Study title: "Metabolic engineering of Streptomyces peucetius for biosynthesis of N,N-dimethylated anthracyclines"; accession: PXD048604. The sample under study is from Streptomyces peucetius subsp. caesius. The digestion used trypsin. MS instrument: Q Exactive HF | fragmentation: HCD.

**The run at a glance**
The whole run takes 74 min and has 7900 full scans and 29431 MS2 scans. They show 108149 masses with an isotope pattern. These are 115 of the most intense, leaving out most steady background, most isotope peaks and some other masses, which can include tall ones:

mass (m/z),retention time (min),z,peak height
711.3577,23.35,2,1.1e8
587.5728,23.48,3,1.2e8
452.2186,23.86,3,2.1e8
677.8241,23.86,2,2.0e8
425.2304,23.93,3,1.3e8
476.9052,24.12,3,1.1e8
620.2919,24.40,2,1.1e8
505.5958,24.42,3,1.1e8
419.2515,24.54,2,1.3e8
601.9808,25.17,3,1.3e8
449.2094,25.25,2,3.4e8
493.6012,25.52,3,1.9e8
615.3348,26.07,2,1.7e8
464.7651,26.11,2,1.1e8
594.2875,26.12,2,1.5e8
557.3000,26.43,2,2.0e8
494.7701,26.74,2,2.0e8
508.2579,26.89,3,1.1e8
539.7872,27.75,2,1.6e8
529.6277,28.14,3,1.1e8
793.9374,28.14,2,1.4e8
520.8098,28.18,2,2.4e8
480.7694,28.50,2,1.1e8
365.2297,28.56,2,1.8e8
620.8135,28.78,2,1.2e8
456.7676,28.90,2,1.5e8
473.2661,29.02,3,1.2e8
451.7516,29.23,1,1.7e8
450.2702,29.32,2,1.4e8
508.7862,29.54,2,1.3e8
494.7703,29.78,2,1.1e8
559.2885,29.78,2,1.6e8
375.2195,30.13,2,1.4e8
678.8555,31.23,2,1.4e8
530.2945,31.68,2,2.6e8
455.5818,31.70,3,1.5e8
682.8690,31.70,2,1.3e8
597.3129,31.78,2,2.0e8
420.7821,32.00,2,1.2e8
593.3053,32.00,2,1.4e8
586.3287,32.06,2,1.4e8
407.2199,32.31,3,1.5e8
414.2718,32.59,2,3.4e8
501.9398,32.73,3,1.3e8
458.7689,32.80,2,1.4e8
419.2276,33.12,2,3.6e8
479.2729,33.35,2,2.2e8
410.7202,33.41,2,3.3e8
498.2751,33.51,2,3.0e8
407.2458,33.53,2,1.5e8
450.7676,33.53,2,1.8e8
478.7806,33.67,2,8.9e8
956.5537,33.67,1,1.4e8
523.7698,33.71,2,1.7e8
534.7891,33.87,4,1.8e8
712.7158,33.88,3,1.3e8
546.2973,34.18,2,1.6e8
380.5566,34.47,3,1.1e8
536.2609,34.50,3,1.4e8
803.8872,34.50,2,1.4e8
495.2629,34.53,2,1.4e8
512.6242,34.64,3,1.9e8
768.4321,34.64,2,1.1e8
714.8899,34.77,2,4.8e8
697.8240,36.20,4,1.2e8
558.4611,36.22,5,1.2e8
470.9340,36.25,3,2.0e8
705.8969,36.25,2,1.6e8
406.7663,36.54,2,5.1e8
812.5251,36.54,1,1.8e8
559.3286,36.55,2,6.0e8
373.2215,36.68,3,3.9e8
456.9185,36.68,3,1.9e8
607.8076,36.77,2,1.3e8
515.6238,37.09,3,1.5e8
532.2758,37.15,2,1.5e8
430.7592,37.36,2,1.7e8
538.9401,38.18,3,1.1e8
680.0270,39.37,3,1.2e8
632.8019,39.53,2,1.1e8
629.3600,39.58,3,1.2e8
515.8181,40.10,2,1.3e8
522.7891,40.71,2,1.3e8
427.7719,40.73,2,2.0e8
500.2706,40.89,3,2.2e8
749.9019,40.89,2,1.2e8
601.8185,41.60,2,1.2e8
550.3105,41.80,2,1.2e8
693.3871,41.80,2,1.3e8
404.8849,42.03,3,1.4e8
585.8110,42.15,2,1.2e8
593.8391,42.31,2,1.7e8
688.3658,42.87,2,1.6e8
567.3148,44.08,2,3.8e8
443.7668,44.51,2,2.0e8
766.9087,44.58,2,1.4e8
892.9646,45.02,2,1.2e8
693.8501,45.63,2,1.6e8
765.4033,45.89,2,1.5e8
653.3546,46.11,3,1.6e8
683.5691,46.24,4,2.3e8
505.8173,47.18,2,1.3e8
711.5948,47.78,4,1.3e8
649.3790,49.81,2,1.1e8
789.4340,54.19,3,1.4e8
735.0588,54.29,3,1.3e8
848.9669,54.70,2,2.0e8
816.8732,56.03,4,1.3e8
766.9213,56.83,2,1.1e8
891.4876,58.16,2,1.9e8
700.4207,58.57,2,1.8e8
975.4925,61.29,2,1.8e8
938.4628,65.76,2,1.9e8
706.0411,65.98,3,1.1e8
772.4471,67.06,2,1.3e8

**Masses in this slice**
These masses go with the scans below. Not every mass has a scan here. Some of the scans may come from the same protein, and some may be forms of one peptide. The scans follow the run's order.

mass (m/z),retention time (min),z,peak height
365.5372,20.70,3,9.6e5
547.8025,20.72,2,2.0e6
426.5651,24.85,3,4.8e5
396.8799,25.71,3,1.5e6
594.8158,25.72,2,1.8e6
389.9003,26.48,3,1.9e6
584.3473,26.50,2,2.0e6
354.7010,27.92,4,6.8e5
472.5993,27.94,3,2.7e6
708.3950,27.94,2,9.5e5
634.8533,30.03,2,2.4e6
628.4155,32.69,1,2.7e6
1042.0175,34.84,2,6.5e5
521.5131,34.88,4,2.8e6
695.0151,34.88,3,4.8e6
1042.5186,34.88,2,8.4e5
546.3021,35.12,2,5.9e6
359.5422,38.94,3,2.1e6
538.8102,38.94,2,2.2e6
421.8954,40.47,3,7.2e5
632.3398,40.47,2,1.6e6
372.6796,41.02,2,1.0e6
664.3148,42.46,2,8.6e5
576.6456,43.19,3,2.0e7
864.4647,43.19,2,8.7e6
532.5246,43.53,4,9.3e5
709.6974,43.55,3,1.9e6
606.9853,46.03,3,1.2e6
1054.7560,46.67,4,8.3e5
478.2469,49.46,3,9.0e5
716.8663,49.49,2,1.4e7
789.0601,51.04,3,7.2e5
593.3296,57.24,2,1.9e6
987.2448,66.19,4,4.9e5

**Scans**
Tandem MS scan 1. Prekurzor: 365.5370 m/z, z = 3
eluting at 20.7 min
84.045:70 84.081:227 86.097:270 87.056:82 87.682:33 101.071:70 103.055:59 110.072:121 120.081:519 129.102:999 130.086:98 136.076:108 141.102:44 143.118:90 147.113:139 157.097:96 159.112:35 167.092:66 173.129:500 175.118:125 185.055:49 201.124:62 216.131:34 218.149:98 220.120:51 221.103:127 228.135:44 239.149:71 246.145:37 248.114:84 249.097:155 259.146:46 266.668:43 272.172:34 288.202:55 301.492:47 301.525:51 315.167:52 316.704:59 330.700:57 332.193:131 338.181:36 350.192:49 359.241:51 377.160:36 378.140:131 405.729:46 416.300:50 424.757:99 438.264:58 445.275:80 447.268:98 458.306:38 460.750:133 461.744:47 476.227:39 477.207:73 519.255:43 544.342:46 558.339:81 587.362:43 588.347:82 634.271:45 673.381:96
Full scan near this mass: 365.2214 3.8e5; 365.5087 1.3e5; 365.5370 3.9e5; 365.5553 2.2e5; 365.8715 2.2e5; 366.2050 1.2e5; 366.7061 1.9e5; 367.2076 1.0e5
Possible peptides:
  GVQHEVLNAK	firm
Assignments: 84.05 = Imm-E-H2O; 84.08 = Imm-K-NH3; 86.10 = Imm-L/I; 87.06 = Imm-N; 101.07 = Imm-Q; 110.07 = Imm-H; 129.10 = a2; 130.09 = y1-NH3; 147.11 = y1; 157.10 = b2; 201.12 = y2-NH3; 218.15 = y2; 315.17 = y3-NH3; 332.19 = y3; 405.73 = y7²⁺; 445.28 = y4; 460.75 = y8-H2O²⁺; 544.34 = y5; 673.38 = y6

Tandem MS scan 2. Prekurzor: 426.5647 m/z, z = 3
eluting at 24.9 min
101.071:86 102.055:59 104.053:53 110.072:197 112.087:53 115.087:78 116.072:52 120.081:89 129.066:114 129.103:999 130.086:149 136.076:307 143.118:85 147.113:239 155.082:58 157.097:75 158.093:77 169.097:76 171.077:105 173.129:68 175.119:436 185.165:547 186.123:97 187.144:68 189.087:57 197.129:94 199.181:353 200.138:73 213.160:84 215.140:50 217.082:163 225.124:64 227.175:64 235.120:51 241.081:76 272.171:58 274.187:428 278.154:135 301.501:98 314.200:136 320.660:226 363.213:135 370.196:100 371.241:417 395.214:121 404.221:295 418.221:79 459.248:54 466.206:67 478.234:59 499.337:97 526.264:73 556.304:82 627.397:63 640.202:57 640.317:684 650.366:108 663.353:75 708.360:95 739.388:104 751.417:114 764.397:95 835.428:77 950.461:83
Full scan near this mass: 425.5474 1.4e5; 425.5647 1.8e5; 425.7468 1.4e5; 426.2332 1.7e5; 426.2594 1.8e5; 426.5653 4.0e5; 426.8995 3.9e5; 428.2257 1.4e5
Possible peptides:
  IITDATK(+57.02)AEMK	fair
Assignments: 102.06 = Imm-E; 104.05 = Imm-M; 129.10 = y1-H2O; 130.09 = y1-NH3; 147.11 = y1; 199.18 = a2; 227.18 = b2; 278.15 = y2; 418.22 = y7²⁺; 478.23 = y4; 526.26 = y9²⁺; 663.35 = y5; 764.40 = y6; 835.43 = y7; 950.46 = y8

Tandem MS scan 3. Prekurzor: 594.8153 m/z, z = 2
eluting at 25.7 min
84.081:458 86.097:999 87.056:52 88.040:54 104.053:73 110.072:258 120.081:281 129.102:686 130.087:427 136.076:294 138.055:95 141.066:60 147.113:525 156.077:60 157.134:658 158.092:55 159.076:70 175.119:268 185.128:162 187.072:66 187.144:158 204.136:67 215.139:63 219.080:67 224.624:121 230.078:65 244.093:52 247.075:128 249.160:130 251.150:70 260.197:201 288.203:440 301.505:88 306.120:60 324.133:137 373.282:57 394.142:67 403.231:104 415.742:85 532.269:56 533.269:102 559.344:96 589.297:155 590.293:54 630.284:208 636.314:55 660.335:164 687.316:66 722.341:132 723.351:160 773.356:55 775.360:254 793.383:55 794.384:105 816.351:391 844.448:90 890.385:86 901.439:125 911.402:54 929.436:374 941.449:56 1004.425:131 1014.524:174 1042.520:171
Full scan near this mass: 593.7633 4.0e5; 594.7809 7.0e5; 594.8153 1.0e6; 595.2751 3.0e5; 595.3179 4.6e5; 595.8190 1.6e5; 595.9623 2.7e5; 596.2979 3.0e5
Possible peptides:
  GVSDRDGELLK	firm
Protein: Uncharacterized protein (OGH68_03815, A0ABY6I121)
Assignments: 84.08 = Imm-K-NH3; 86.10 = Imm-L/I; 88.04 = Imm-D; 129.10 = a2; 130.09 = y1-NH3; 147.11 = y1; 159.08 = GE-CO internal; 187.07 = GE internal; 260.20 = y2; 373.28 = y3; 415.74 = y7²⁺; 559.34 = y5; 630.28 = b6; 687.32 = b7; 816.35 = b8; 901.44 = a9; 929.44 = b9; 1014.52 = y9-H2O; 1042.52 = b10

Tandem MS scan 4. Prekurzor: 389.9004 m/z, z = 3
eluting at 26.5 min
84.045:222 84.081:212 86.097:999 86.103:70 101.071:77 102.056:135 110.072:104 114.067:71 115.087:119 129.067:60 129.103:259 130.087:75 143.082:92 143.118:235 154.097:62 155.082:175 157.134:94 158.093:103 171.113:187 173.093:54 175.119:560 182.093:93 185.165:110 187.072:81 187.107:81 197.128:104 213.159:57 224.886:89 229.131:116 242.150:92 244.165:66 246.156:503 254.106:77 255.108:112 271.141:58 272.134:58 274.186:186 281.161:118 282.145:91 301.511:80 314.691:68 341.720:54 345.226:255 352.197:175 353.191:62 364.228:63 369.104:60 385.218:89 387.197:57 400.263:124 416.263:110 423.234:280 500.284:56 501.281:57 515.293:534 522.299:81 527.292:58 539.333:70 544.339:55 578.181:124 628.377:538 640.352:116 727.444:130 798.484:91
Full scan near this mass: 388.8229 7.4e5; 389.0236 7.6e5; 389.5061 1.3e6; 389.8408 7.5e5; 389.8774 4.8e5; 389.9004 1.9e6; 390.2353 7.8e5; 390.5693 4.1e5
Possible peptides:
  QAVAAVIDRPK	firm
Assignments: 84.05 = Imm-Q-NH3; 84.08 = Imm-K-NH3; 86.10 = Imm-L/I; 101.07 = a1; 129.10 = y1-H2O; 130.09 = y1-NH3; 182.09 = b2-H2O; 242.15 = AVA internal; 244.17 = y2; 281.16 = b3-H2O; 282.15 = b3-NH3; 314.69 = y5²⁺; 352.20 = b4-H2O; 364.23 = y6²⁺; 385.22 = IDR internal; 400.26 = y3; 423.23 = b5-H2O; 515.29 = y4; 522.30 = b6-H2O; 628.38 = y5; 727.44 = y6; 798.48 = y7

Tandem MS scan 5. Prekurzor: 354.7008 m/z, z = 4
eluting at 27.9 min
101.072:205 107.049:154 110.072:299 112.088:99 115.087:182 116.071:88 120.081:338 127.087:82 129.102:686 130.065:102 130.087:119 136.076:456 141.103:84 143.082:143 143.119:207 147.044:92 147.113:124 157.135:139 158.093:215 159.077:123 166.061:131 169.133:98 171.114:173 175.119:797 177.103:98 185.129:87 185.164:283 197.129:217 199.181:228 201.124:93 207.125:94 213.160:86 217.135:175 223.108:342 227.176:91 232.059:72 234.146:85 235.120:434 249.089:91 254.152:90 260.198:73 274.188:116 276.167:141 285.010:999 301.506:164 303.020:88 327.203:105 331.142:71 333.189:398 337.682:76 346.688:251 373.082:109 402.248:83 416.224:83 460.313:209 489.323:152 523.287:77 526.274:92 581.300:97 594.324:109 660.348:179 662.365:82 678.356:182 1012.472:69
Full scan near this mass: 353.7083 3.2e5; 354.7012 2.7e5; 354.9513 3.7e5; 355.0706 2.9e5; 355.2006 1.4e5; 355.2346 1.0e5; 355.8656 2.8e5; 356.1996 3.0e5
Possible peptides:
  VIYKPHPFTGTR	firm
Assignments: 110.07 = Imm-H; 112.09 = Imm-R-NH3; 120.08 = Imm-F; 136.08 = Imm-Y; 158.09 = y1-NH3; 175.12 = y1; 185.16 = a2; 213.16 = b2; 276.17 = y2; 333.19 = y3; 416.22 = y4-H2O; 526.27 = YKPH internal; 581.30 = y5; 660.35 = y6-H2O; 678.36 = y6

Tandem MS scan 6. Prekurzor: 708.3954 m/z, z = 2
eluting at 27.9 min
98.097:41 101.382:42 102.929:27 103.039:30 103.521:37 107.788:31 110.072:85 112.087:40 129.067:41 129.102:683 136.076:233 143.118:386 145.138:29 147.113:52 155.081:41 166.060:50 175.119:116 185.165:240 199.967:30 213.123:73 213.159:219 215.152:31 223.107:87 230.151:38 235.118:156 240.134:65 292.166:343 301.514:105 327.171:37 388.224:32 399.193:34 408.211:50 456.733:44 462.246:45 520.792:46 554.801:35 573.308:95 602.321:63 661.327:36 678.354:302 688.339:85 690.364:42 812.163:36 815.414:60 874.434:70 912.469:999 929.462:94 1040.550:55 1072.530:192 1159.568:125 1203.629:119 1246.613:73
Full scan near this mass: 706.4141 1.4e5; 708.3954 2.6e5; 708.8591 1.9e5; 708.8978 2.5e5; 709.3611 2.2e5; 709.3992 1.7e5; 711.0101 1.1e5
The same neutral mass as scan 5, in a different charge state and at about the same time. The peaks in common include that scan's b2, y1 and y6.
Possible peptides:
  VIYKPHPFTGTR	firm
Assignments: 110.07 = Imm-H; 112.09 = Imm-R-NH3; 136.08 = Imm-Y; 175.12 = y1; 185.17 = a2; 213.16 = b2; 235.12 = PH internal; 292.17 = YK internal; 408.21 = y7²⁺; 456.73 = y8²⁺; 520.79 = y9²⁺; 602.32 = y10²⁺; 661.33 = y6-NH3; 678.35 = y6; 815.41 = y7; 912.47 = y8; 1040.55 = y9; 1203.63 = y10

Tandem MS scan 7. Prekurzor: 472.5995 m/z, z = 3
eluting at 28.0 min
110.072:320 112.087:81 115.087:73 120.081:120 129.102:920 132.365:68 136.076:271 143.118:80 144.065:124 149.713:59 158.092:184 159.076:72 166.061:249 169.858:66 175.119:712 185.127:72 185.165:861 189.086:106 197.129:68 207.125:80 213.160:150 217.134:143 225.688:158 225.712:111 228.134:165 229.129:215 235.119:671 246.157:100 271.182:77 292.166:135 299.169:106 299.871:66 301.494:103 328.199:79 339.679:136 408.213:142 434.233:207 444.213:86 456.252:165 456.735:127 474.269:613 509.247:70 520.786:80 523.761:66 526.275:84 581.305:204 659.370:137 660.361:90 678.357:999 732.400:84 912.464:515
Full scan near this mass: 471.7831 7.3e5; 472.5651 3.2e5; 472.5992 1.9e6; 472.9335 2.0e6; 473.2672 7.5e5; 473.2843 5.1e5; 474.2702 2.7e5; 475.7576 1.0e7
Same neutral mass as scan 6, in a different charge state and at about the same time. Recurring here: that scan's b2, y1, y6, y7²⁺, y8, y8²⁺ and y9²⁺.
Possible peptides:
  VIYKPHPFTGTR	firm
Assignments: 110.07 = Imm-H; 112.09 = Imm-R-NH3; 120.08 = Imm-F; 136.08 = Imm-Y; 158.09 = y1-NH3; 159.08 = TG internal; 175.12 = y1; 185.17 = a2; 207.13 = PH-CO internal; 213.16 = b2; 235.12 = PH internal; 292.17 = YK internal; 339.68 = y6²⁺; 408.21 = y7²⁺; 434.23 = y4; 456.74 = y8²⁺; 520.79 = y9²⁺; 526.28 = YKPH internal; 581.31 = y5; 678.36 = y6; 912.46 = y8

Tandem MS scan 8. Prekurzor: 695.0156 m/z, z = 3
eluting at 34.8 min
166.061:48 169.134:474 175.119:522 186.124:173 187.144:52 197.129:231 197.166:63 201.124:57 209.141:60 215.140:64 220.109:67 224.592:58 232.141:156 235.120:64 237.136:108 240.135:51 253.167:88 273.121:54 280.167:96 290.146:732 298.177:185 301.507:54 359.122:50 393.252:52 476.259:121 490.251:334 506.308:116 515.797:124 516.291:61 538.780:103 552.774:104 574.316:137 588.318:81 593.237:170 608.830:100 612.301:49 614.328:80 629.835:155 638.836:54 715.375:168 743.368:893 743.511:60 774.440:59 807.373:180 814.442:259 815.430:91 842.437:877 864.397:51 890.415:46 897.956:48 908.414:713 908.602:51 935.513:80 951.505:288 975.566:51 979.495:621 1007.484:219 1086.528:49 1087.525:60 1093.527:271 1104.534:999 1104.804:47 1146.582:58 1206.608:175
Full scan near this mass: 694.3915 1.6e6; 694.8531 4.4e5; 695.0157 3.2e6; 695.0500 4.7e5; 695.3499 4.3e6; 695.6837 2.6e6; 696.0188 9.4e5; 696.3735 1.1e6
Possible peptides:
  LRESGAEVHPVTLTGMDDR	firm
Assignments: 169.13 = PV-CO internal; 175.12 = y1; 187.14 = TL-CO internal; 197.13 = PV internal; 201.12 = VT internal; 209.14 = VH-CO internal; 215.14 = TL internal; 235.12 = HP internal; 237.14 = VH internal; 253.17 = b2-NH3; 273.12 = y2-NH3; 280.17 = PVT-H2O internal; 290.15 = y2; 298.18 = PVT internal; 490.25 = b9²⁺; 538.78 = b10²⁺; 552.77 = y10²⁺; 588.32 = b11²⁺; 593.24 = y5; 612.30 = y11-H2O²⁺; 614.33 = b6; 629.84 = b12-H2O²⁺; 638.84 = b12²⁺; 715.38 = a7; 743.37 = b7; 807.37 = y7; 814.44 = a8; 842.44 = b8; 908.41 = y8; 951.51 = a9; 979.50 = b9; 1007.48 = y9; 1086.53 = y10-H2O; 1087.53 = y10-H2O isotope; 1104.53 = y10

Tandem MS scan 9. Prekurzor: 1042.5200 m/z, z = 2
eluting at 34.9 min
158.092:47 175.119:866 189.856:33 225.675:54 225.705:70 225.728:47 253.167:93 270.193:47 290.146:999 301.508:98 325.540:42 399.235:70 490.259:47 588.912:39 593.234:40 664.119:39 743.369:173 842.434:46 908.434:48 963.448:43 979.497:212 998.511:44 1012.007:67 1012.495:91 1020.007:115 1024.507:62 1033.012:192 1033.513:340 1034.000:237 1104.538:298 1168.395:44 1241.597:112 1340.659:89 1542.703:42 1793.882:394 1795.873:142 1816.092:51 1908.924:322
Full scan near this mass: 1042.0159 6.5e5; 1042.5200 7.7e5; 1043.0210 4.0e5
Possible peptides:
  LRESGAEVHPVTLTGMDDR picked at isotope +1	good
Assignments: 158.09 = y1-NH3; 175.12 = y1; 253.17 = b2-NH3; 270.19 = b2; 290.15 = y2; 399.24 = b3; 593.23 = y5; 743.37 = b7; 842.43 = b8; 979.50 = b9; 1033.01 = precursor-H2O²⁺; 1033.51 = precursor-NH3²⁺; 1104.54 = y10; 1241.60 = y11; 1340.66 = y12; 1793.88 = b17; 1908.92 = b18

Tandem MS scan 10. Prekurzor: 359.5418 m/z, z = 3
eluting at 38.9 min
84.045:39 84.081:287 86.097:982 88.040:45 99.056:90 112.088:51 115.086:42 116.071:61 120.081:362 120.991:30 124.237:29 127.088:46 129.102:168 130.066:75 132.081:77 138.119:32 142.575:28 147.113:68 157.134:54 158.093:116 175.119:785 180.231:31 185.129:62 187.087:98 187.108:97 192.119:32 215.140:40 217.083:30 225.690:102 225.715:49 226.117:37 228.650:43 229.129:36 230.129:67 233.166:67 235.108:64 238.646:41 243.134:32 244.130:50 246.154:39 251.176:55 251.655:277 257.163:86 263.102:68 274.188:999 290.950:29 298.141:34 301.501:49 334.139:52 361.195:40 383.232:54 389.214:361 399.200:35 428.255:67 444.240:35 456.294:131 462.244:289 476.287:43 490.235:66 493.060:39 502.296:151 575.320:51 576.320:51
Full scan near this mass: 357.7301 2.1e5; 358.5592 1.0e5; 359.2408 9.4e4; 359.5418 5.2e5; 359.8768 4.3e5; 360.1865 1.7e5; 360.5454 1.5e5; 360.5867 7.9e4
Possible peptides:
  LKDFALDVR	good
Protein: DUF6167 family protein (OGH68_06155, A0ABY6I284)
Assignments: 84.08 = Imm-K-NH3; 86.10 = Imm-L/I; 88.04 = Imm-D; 112.09 = Imm-R-NH3; 120.08 = Imm-F; 157.13 = AL-CO internal; 158.09 = y1-NH3; 175.12 = y1; 185.13 = AL internal; 235.11 = DF-CO internal; 244.13 = b4-NH3²⁺; 251.66 = y4²⁺; 257.16 = y2-NH3; 263.10 = DF internal; 274.19 = y2; 334.14 = DFA internal; 389.21 = y3; 502.30 = y4; 575.32 = b5

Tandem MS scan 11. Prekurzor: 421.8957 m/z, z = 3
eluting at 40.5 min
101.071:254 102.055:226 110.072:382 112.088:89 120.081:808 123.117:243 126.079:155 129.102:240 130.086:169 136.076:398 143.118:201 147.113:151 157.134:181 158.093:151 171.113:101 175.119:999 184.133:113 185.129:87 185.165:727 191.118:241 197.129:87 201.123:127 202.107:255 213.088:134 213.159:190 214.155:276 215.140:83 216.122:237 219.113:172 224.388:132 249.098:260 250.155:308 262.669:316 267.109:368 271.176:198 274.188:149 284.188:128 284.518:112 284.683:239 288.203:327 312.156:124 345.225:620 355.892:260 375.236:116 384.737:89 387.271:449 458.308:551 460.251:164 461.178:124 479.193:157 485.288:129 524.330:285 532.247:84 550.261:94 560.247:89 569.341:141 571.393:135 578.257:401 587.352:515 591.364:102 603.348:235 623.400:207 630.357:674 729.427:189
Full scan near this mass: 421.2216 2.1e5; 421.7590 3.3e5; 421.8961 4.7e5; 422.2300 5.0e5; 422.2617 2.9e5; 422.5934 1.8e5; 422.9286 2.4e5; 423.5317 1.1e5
Possible peptides:
  EHPDVVEAVLR	firm
Assignments: 102.06 = a1; 110.07 = Imm-H; 112.09 = Imm-R-NH3; 158.09 = y1-NH3; 175.12 = y1; 249.10 = b2-H2O; 267.11 = b2; 271.18 = y2-NH3; 288.20 = y2; 312.16 = PDV internal; 384.74 = y7-NH3²⁺; 387.27 = y3; 458.31 = y4; 461.18 = b4-H2O; 479.19 = b4; 550.26 = a5; 560.25 = b5-H2O; 569.34 = y5-H2O; 578.26 = b5; 587.35 = y5

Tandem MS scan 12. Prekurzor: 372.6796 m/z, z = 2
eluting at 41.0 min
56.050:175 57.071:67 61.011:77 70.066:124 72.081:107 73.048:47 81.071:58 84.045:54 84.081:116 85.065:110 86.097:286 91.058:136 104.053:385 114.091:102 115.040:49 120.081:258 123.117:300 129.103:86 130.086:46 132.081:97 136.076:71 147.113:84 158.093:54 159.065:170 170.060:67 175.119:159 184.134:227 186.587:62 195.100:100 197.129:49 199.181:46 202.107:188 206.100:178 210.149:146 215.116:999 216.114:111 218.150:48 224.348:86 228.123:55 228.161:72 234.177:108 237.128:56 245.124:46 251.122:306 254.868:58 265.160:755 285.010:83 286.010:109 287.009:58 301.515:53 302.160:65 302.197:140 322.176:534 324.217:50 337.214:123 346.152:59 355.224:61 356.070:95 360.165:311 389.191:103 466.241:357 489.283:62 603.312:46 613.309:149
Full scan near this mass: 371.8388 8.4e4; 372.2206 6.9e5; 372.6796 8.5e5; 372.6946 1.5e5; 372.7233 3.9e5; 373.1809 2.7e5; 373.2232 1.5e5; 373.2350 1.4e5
Possible peptides: unknown

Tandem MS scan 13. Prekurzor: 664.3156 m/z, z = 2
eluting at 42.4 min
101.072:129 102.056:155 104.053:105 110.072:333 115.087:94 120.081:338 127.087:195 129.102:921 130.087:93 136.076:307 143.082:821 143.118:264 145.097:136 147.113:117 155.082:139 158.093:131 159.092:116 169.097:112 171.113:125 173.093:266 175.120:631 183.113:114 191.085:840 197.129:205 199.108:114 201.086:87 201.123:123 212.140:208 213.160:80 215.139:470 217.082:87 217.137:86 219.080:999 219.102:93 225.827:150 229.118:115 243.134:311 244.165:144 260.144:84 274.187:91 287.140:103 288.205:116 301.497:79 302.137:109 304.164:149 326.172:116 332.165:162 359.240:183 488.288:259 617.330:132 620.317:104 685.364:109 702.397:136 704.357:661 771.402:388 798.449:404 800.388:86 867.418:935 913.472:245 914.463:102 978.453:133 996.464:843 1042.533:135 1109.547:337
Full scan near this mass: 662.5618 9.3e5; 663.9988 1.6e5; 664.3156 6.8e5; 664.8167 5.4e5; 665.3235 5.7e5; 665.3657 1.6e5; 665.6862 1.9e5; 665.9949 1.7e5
Possible peptides:
  SMIEYSEEALR	firm
Assignments: 102.06 = Imm-E; 104.05 = Imm-M; 136.08 = Imm-Y; 158.09 = y1-NH3; 173.09 = EA-CO internal; 175.12 = y1; 191.09 = a2; 201.09 = EA internal; 215.14 = IE-CO internal; 217.08 = SE internal; 219.08 = b2; 243.13 = IE internal; 288.21 = y2; 304.16 = a3; 332.17 = b3; 359.24 = y3; 488.29 = y4; 617.33 = y5; 704.36 = y6; 867.42 = y7; 978.45 = y8-H2O; 996.46 = y8; 1109.55 = y9

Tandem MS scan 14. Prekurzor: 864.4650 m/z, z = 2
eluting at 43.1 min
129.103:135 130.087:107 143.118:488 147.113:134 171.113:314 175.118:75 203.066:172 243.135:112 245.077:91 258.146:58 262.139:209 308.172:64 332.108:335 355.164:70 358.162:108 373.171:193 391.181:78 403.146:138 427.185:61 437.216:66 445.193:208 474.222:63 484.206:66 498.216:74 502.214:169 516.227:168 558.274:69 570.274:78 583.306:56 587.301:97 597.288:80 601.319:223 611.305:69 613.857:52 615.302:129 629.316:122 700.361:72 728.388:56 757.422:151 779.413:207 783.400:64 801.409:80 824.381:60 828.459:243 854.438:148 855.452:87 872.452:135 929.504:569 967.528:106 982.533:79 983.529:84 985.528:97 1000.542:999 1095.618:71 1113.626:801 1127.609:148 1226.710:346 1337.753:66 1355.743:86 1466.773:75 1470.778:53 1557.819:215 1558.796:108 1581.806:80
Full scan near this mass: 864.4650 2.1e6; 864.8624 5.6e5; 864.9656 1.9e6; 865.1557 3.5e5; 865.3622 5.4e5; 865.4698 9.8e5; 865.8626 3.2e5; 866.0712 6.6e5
Possible peptides:
  AVSDELLATARPIEDK	firm
Assignments: 129.10 = y1-H2O; 130.09 = y1-NH3; 143.12 = a2; 147.11 = y1; 171.11 = b2; 203.07 = SD internal; 243.14 = EL internal; 245.08 = DE internal; 258.15 = b3; 262.14 = y2; 332.11 = SDE internal; 355.16 = b4-H2O; 358.16 = DEL internal; 373.17 = b4; 391.18 = y3; 445.19 = SDEL internal; 474.22 = a5; 484.21 = b5-H2O; 502.21 = b5; 583.31 = y5-H2O; 587.30 = a6; 597.29 = b6-H2O; 601.32 = y5; 613.86 = y11²⁺; 615.30 = b6; 728.39 = b7; 757.42 = y6; 779.41 = y14²⁺; 828.46 = y7; 855.45 = precursor-H2O²⁺; 929.50 = y8; 982.53 = y9-H2O; 983.53 = y9-H2O isotope; 1000.54 = y9; 1095.62 = y10-H2O; 1113.63 = y10; 1127.61 = b11; 1226.71 = y11; 1337.75 = b13; 1355.74 = y12; 1466.77 = b14; 1470.78 = y13; 1557.82 = y14; 1581.81 = b15

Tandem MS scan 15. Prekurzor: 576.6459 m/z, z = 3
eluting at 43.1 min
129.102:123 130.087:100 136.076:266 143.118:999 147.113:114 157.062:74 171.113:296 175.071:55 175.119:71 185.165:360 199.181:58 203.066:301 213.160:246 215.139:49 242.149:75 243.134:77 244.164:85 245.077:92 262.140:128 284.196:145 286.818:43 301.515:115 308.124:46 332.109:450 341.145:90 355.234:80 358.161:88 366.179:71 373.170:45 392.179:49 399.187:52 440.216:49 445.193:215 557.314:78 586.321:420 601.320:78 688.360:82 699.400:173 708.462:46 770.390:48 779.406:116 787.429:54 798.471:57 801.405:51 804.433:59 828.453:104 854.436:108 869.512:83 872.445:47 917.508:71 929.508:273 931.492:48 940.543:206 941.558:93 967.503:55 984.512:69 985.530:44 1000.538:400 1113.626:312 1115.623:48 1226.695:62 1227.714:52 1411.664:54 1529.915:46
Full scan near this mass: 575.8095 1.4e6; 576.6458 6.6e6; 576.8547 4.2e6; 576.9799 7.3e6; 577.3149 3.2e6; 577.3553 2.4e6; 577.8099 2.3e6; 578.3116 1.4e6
The same neutral mass as scan 14, at another charge and at about the same time. Recurring here: scan 14's y2, y5, y7, y8, y9, y10, y11 and y14²⁺.
Possible peptides:
  AVSDELLATARPIEDK	firm
Assignments: 129.10 = y1-H2O; 130.09 = y1-NH3; 143.12 = a2; 147.11 = y1; 171.11 = b2; 262.14 = y2; 332.11 = SDE internal; 358.16 = DEL internal; 373.17 = b4; 445.19 = SDEL internal; 557.31 = y10²⁺; 601.32 = y5; 779.41 = y14²⁺; 828.45 = y7; 929.51 = y8; 1000.54 = y9; 1113.63 = y10; 1226.70 = y11
Probably co-isolated: VLAAVLPQDVK, 2+, precursor 576.85. Ions: 213.16 = b2; 284.20 = b3; 355.23 = b4; 586.32 = y5; 699.40 = y6; 798.47 = y7; 869.51 = y8; 940.54 = y9

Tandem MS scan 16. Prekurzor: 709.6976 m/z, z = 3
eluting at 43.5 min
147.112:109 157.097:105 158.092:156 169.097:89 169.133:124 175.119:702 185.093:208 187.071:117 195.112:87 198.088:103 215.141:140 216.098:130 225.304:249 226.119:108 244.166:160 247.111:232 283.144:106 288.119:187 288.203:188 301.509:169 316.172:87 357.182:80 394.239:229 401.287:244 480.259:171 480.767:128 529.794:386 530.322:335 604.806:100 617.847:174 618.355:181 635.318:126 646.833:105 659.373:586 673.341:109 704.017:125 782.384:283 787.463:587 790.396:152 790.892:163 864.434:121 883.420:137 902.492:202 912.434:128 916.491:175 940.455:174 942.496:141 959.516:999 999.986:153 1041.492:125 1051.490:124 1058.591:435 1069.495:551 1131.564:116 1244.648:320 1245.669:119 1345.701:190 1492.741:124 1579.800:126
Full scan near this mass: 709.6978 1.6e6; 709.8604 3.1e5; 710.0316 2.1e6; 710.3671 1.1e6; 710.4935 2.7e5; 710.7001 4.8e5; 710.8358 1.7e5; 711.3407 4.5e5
Possible peptides:
  KGSQFSFTGEVGDKEELLR	firm
Assignments: 157.10 = VG internal; 158.09 = y1-NH3; 169.10 = b2-NH3; 175.12 = y1; 187.07 = GE internal; 198.09 = SQ-H2O internal; 216.10 = SQ internal; 288.12 = TGE internal; 288.20 = y2; 394.24 = y6²⁺; 401.29 = y3; 480.26 = y8²⁺; 529.79 = y9²⁺; 530.32 = y4; 635.32 = b6; 659.37 = y5; 673.34 = y12²⁺; 704.02 = precursor-NH3³⁺; 782.38 = b7; 787.46 = y6; 790.40 = y14²⁺; 790.89 = y14²⁺ isotope; 883.42 = b8; 902.49 = y7; 940.46 = b9; 942.50 = y8-NH3; 959.52 = y8; 999.99 = y18²⁺; 1051.49 = b10-H2O; 1058.59 = y9; 1069.50 = b10; 1244.65 = y11; 1345.70 = y12; 1492.74 = y13; 1579.80 = y14

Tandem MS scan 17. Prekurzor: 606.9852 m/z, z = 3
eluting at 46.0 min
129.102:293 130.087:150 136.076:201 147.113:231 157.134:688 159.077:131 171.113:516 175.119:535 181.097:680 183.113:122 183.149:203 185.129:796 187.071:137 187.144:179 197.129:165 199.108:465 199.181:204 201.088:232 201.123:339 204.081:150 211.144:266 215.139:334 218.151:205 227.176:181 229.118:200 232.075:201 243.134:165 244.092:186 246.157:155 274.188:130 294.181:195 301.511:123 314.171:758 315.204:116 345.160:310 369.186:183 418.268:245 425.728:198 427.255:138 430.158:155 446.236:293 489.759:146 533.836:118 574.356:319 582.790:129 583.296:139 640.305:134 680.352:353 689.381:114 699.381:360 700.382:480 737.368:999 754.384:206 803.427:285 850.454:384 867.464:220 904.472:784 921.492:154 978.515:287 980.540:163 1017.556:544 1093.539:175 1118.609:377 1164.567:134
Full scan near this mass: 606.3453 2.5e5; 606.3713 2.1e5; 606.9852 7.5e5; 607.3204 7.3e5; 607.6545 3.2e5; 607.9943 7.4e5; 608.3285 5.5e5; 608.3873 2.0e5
Possible peptides:
  LAELLDADGAIGPHGVDR	firm
Assignments: 157.13 = a2; 159.08 = DA-CO internal; 171.11 = IG internal; 175.12 = y1; 185.13 = b2; 187.07 = DA internal; 199.18 = LL-CO internal; 201.09 = AE internal; 201.12 = LD-CO internal; 215.14 = EL-CO internal; 227.18 = LL internal; 229.12 = LD internal; 243.13 = EL internal; 244.09 = ADG internal; 314.17 = b3; 369.19 = y7²⁺; 425.73 = y8²⁺; 427.26 = b4; 446.24 = y4; 489.76 = y10²⁺; 582.79 = y12²⁺; 583.30 = y5; 640.31 = y13²⁺; 680.35 = y6; 737.37 = y7; 850.45 = y8; 921.49 = y9; 978.52 = y10; 1093.54 = y11; 1164.57 = y12

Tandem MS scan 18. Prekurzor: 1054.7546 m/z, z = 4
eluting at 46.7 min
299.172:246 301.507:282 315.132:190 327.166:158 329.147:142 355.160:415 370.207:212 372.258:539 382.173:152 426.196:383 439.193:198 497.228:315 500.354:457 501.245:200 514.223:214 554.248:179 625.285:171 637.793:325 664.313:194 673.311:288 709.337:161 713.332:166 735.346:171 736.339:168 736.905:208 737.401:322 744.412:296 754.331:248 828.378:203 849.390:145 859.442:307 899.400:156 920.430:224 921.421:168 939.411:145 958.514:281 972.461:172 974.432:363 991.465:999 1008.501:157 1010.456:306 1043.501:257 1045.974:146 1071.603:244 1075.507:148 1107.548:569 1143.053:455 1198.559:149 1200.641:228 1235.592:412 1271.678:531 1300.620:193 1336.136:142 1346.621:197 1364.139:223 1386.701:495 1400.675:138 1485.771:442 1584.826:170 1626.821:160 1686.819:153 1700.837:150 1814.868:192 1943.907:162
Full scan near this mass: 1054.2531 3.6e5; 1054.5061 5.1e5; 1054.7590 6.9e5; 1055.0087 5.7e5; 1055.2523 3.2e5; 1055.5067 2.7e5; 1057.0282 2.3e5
Possible peptides: no reliable match

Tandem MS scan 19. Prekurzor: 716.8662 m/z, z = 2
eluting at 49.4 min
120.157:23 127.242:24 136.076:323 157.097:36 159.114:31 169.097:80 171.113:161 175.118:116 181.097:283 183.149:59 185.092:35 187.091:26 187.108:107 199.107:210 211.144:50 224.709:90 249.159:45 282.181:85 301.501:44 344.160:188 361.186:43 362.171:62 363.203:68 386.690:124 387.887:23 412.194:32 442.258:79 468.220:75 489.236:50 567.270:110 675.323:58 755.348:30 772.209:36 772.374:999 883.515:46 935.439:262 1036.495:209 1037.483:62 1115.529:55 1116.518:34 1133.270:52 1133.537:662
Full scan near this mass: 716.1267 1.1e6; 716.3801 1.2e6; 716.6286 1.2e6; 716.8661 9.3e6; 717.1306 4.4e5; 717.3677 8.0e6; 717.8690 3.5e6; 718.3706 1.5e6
Possible peptides:
  VSLPTYPWQGER	firm
Assignments: 136.08 = Imm-Y; 159.11 = a2; 169.10 = b2-H2O; 171.11 = PT-CO internal; 175.12 = y1; 181.10 = PT-H2O internal; 183.15 = LP-CO internal; 187.11 = b2; 199.11 = PT internal; 211.14 = LP internal; 282.18 = b3-H2O; 344.16 = y3-NH3; 361.19 = y3; 362.17 = PTY internal; 386.69 = y6²⁺; 468.22 = y7²⁺; 489.24 = y4; 567.27 = y9²⁺; 675.32 = y5; 755.35 = y6-NH3; 772.37 = y6; 935.44 = y7; 1036.50 = y8; 1115.53 = y9-H2O; 1116.52 = y9-NH3; 1133.54 = y9

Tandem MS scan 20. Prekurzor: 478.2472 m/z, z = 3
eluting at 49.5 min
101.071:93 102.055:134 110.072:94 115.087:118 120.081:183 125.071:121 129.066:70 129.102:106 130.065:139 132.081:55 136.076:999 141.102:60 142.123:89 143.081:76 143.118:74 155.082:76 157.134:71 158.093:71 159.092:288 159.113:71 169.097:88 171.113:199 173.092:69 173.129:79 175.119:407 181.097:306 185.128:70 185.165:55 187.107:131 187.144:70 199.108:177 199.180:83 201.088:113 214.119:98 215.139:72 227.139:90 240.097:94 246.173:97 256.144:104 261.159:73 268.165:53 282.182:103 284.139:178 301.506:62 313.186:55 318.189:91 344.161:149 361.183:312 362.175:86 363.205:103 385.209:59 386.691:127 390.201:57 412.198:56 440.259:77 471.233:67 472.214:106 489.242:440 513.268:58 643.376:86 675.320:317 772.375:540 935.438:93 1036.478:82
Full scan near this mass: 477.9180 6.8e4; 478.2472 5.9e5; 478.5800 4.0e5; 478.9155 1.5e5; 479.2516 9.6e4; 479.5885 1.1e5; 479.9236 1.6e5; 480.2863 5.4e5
The same neutral mass as scan 19, at another charge and at about the same time. Recurring here: that scan's y1, y3, y4, y5, y6, y6²⁺, y7 and y8.
Possible peptides:
  VSLPTYPWQGER	firm
Assignments: 101.07 = Imm-Q; 102.06 = Imm-E; 136.08 = Imm-Y; 158.09 = y1-NH3; 159.09 = Imm-W; 159.11 = a2; 169.10 = b2-H2O; 171.11 = PT-CO internal; 175.12 = y1; 181.10 = y3²⁺; 187.11 = b2; 199.11 = PT internal; 256.14 = PW-CO internal; 282.18 = b3-H2O; 284.14 = PW internal; 344.16 = y3-NH3; 361.18 = y3; 386.69 = y6²⁺; 412.20 = PWQ internal; 471.23 = y4-H2O; 472.21 = y4-NH3; 489.24 = y4; 675.32 = y5; 772.38 = y6; 935.44 = y7; 1036.48 = y8

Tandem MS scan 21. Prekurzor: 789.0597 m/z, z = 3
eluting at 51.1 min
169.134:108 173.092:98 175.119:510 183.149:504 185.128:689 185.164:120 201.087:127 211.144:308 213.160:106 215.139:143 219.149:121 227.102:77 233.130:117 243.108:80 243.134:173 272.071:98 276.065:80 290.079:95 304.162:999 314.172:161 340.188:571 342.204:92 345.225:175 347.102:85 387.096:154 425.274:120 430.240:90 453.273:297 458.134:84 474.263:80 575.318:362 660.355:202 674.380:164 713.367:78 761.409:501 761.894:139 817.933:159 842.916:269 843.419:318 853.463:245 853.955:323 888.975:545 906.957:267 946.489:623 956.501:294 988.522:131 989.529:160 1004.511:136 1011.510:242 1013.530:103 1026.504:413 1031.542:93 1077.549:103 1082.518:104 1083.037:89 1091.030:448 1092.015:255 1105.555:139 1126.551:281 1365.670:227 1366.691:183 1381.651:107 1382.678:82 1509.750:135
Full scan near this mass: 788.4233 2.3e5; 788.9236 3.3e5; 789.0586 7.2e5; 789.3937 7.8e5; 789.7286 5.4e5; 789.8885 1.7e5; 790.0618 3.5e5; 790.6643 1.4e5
Possible peptides:
  LAEC(+57.02)DAALRPYTGWSVTEAVR	firm
Assignments: 173.09 = AE-CO internal; 175.12 = y1; 185.13 = b2; 201.09 = AE internal; 272.07 = EC(+57.02)-H2O internal; 276.07 = C(+57.02)D internal; 290.08 = EC(+57.02) internal; 314.17 = b3; 345.23 = y3; 347.10 = C(+57.02)DA internal; 474.26 = y4; 575.32 = y5; 674.38 = y6; 761.41 = y7; 817.93 = y14²⁺; 853.46 = y15²⁺; 888.98 = y16²⁺; 946.49 = y17²⁺; 1004.51 = y9; 1026.50 = y18²⁺; 1082.52 = y19-NH3²⁺; 1091.03 = y19²⁺; 1105.56 = y10; 1126.55 = y20²⁺; 1365.67 = y12

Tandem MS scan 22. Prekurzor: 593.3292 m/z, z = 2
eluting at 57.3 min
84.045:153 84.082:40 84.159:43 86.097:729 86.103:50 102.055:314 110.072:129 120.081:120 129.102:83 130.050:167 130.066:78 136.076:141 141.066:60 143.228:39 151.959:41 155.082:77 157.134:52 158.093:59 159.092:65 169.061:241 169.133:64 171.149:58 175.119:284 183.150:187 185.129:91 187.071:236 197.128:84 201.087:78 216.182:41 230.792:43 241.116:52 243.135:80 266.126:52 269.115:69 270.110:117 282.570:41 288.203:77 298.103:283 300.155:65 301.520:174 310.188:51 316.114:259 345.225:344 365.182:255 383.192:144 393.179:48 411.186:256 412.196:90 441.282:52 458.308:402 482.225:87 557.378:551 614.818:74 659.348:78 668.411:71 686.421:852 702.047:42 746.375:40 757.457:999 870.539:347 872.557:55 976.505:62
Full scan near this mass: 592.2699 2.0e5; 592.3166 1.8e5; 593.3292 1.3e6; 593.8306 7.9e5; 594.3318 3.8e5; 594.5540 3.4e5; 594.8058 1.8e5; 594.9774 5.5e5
Possible peptides:
  EGELAEVLGLR	firm
Protein: DUF6167 family protein (OGH68_06155, A0ABY6I284)
Assignments: 84.05 = Imm-E-H2O; 86.10 = Imm-L/I; 102.06 = a1; 157.13 = LA-CO internal; 158.09 = y1-NH3; 169.06 = b2-H2O; 175.12 = y1; 185.13 = LA internal; 187.07 = b2; 201.09 = AE internal; 243.14 = EL internal; 288.20 = y2; 298.10 = b3-H2O; 300.16 = GEL internal; 316.11 = b3; 345.23 = y3; 411.19 = b4-H2O; 441.28 = y4-NH3; 458.31 = y4; 482.23 = b5-H2O; 557.38 = y5; 668.41 = y6-H2O; 686.42 = y6; 757.46 = y7; 870.54 = y8

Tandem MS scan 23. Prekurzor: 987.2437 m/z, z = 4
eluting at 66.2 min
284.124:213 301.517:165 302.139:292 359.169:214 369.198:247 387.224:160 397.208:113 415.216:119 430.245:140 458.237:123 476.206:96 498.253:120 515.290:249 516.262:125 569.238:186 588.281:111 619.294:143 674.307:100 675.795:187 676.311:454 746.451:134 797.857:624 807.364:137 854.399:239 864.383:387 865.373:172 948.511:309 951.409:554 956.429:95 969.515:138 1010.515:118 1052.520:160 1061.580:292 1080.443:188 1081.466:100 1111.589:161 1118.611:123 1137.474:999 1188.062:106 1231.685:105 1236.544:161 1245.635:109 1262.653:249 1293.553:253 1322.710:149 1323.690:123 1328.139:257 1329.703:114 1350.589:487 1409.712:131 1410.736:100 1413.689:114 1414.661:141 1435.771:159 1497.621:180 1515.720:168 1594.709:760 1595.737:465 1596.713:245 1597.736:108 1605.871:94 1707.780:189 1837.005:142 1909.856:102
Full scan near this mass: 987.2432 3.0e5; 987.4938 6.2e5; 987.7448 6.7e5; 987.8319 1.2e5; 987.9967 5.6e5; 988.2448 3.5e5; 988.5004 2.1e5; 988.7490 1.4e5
Possible peptides:
  LTAETSSGGLGFGLPLAHLTISDLPFGGVGESGMGSYHGR	good
Assignments: 359.17 = PFGG internal; 369.20 = y3; 387.22 = a4; 397.21 = b4-H2O; 415.22 = b4; 458.24 = PFGGV internal; 476.21 = y9²⁺; 498.25 = b5-H2O; 516.26 = b5; 569.24 = y11²⁺; 619.29 = y5; 675.80 = y14²⁺; 676.31 = y6; 797.86 = y16²⁺; 807.36 = y7; 854.40 = y17²⁺; 864.38 = y8; 951.41 = y9; 1010.52 = y30³⁺; 1080.44 = y10; 1137.47 = y11; 1236.54 = y12; 1293.55 = y13; 1328.14 = y26²⁺; 1350.59 = y14; 1594.71 = y16; 1707.78 = y17; 1909.86 = y19

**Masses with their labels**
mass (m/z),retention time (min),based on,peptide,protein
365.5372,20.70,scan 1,GVQHEVLNAK,-
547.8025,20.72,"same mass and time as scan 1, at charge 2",GVQHEVLNAK,-
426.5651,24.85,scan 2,IITDATK(+57.02)AEMK (uncertain),-
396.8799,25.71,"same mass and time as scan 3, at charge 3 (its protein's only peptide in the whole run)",GVSDRDGELLK,Uncharacterized protein (A0ABY6I121) (rests on one peptide)
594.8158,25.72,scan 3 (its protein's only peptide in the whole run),GVSDRDGELLK,Uncharacterized protein (A0ABY6I121) (rests on one peptide)
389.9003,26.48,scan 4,QAVAAVIDRPK,-
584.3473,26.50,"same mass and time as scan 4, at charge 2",QAVAAVIDRPK,-
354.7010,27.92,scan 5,VIYKPHPFTGTR,-
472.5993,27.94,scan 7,VIYKPHPFTGTR,-
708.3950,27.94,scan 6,VIYKPHPFTGTR,-
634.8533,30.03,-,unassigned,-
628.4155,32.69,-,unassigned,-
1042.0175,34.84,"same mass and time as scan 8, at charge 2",LRESGAEVHPVTLTGMDDR,-
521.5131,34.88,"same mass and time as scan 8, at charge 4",LRESGAEVHPVTLTGMDDR,-
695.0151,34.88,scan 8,LRESGAEVHPVTLTGMDDR,-
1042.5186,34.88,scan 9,LRESGAEVHPVTLTGMDDR picked at isotope +1,-
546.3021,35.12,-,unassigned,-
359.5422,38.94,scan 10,LKDFALDVR,DUF6167 family protein (A0ABY6I284)
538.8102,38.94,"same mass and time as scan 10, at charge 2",LKDFALDVR,DUF6167 family protein (A0ABY6I284)
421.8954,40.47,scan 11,EHPDVVEAVLR,-
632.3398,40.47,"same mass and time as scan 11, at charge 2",EHPDVVEAVLR,-
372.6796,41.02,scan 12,unassigned,-
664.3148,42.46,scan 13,SMIEYSEEALR,-
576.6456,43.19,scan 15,AVSDELLATARPIEDK,-
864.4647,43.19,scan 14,AVSDELLATARPIEDK,-
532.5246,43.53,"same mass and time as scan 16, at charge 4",KGSQFSFTGEVGDKEELLR,-
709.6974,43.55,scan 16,KGSQFSFTGEVGDKEELLR,-
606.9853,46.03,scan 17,LAELLDADGAIGPHGVDR,-
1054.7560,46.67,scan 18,unassigned,-
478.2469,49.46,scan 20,VSLPTYPWQGER,-
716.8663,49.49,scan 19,VSLPTYPWQGER,-
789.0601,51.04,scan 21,LAEC(+57.02)DAALRPYTGWSVTEAVR,-
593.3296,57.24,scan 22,EGELAEVLGLR,DUF6167 family protein (A0ABY6I284)
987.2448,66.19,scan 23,LTAETSSGGLGFGLPLAHLTISDLPFGGVGESGMGSYHGR,-

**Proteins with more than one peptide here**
- Scans 10 and 22: 2 peptides of DUF6167 family protein (OGH68_06155, A0ABY6I284). These scans cover residues 49-57 and 64-74 of its 139 residues.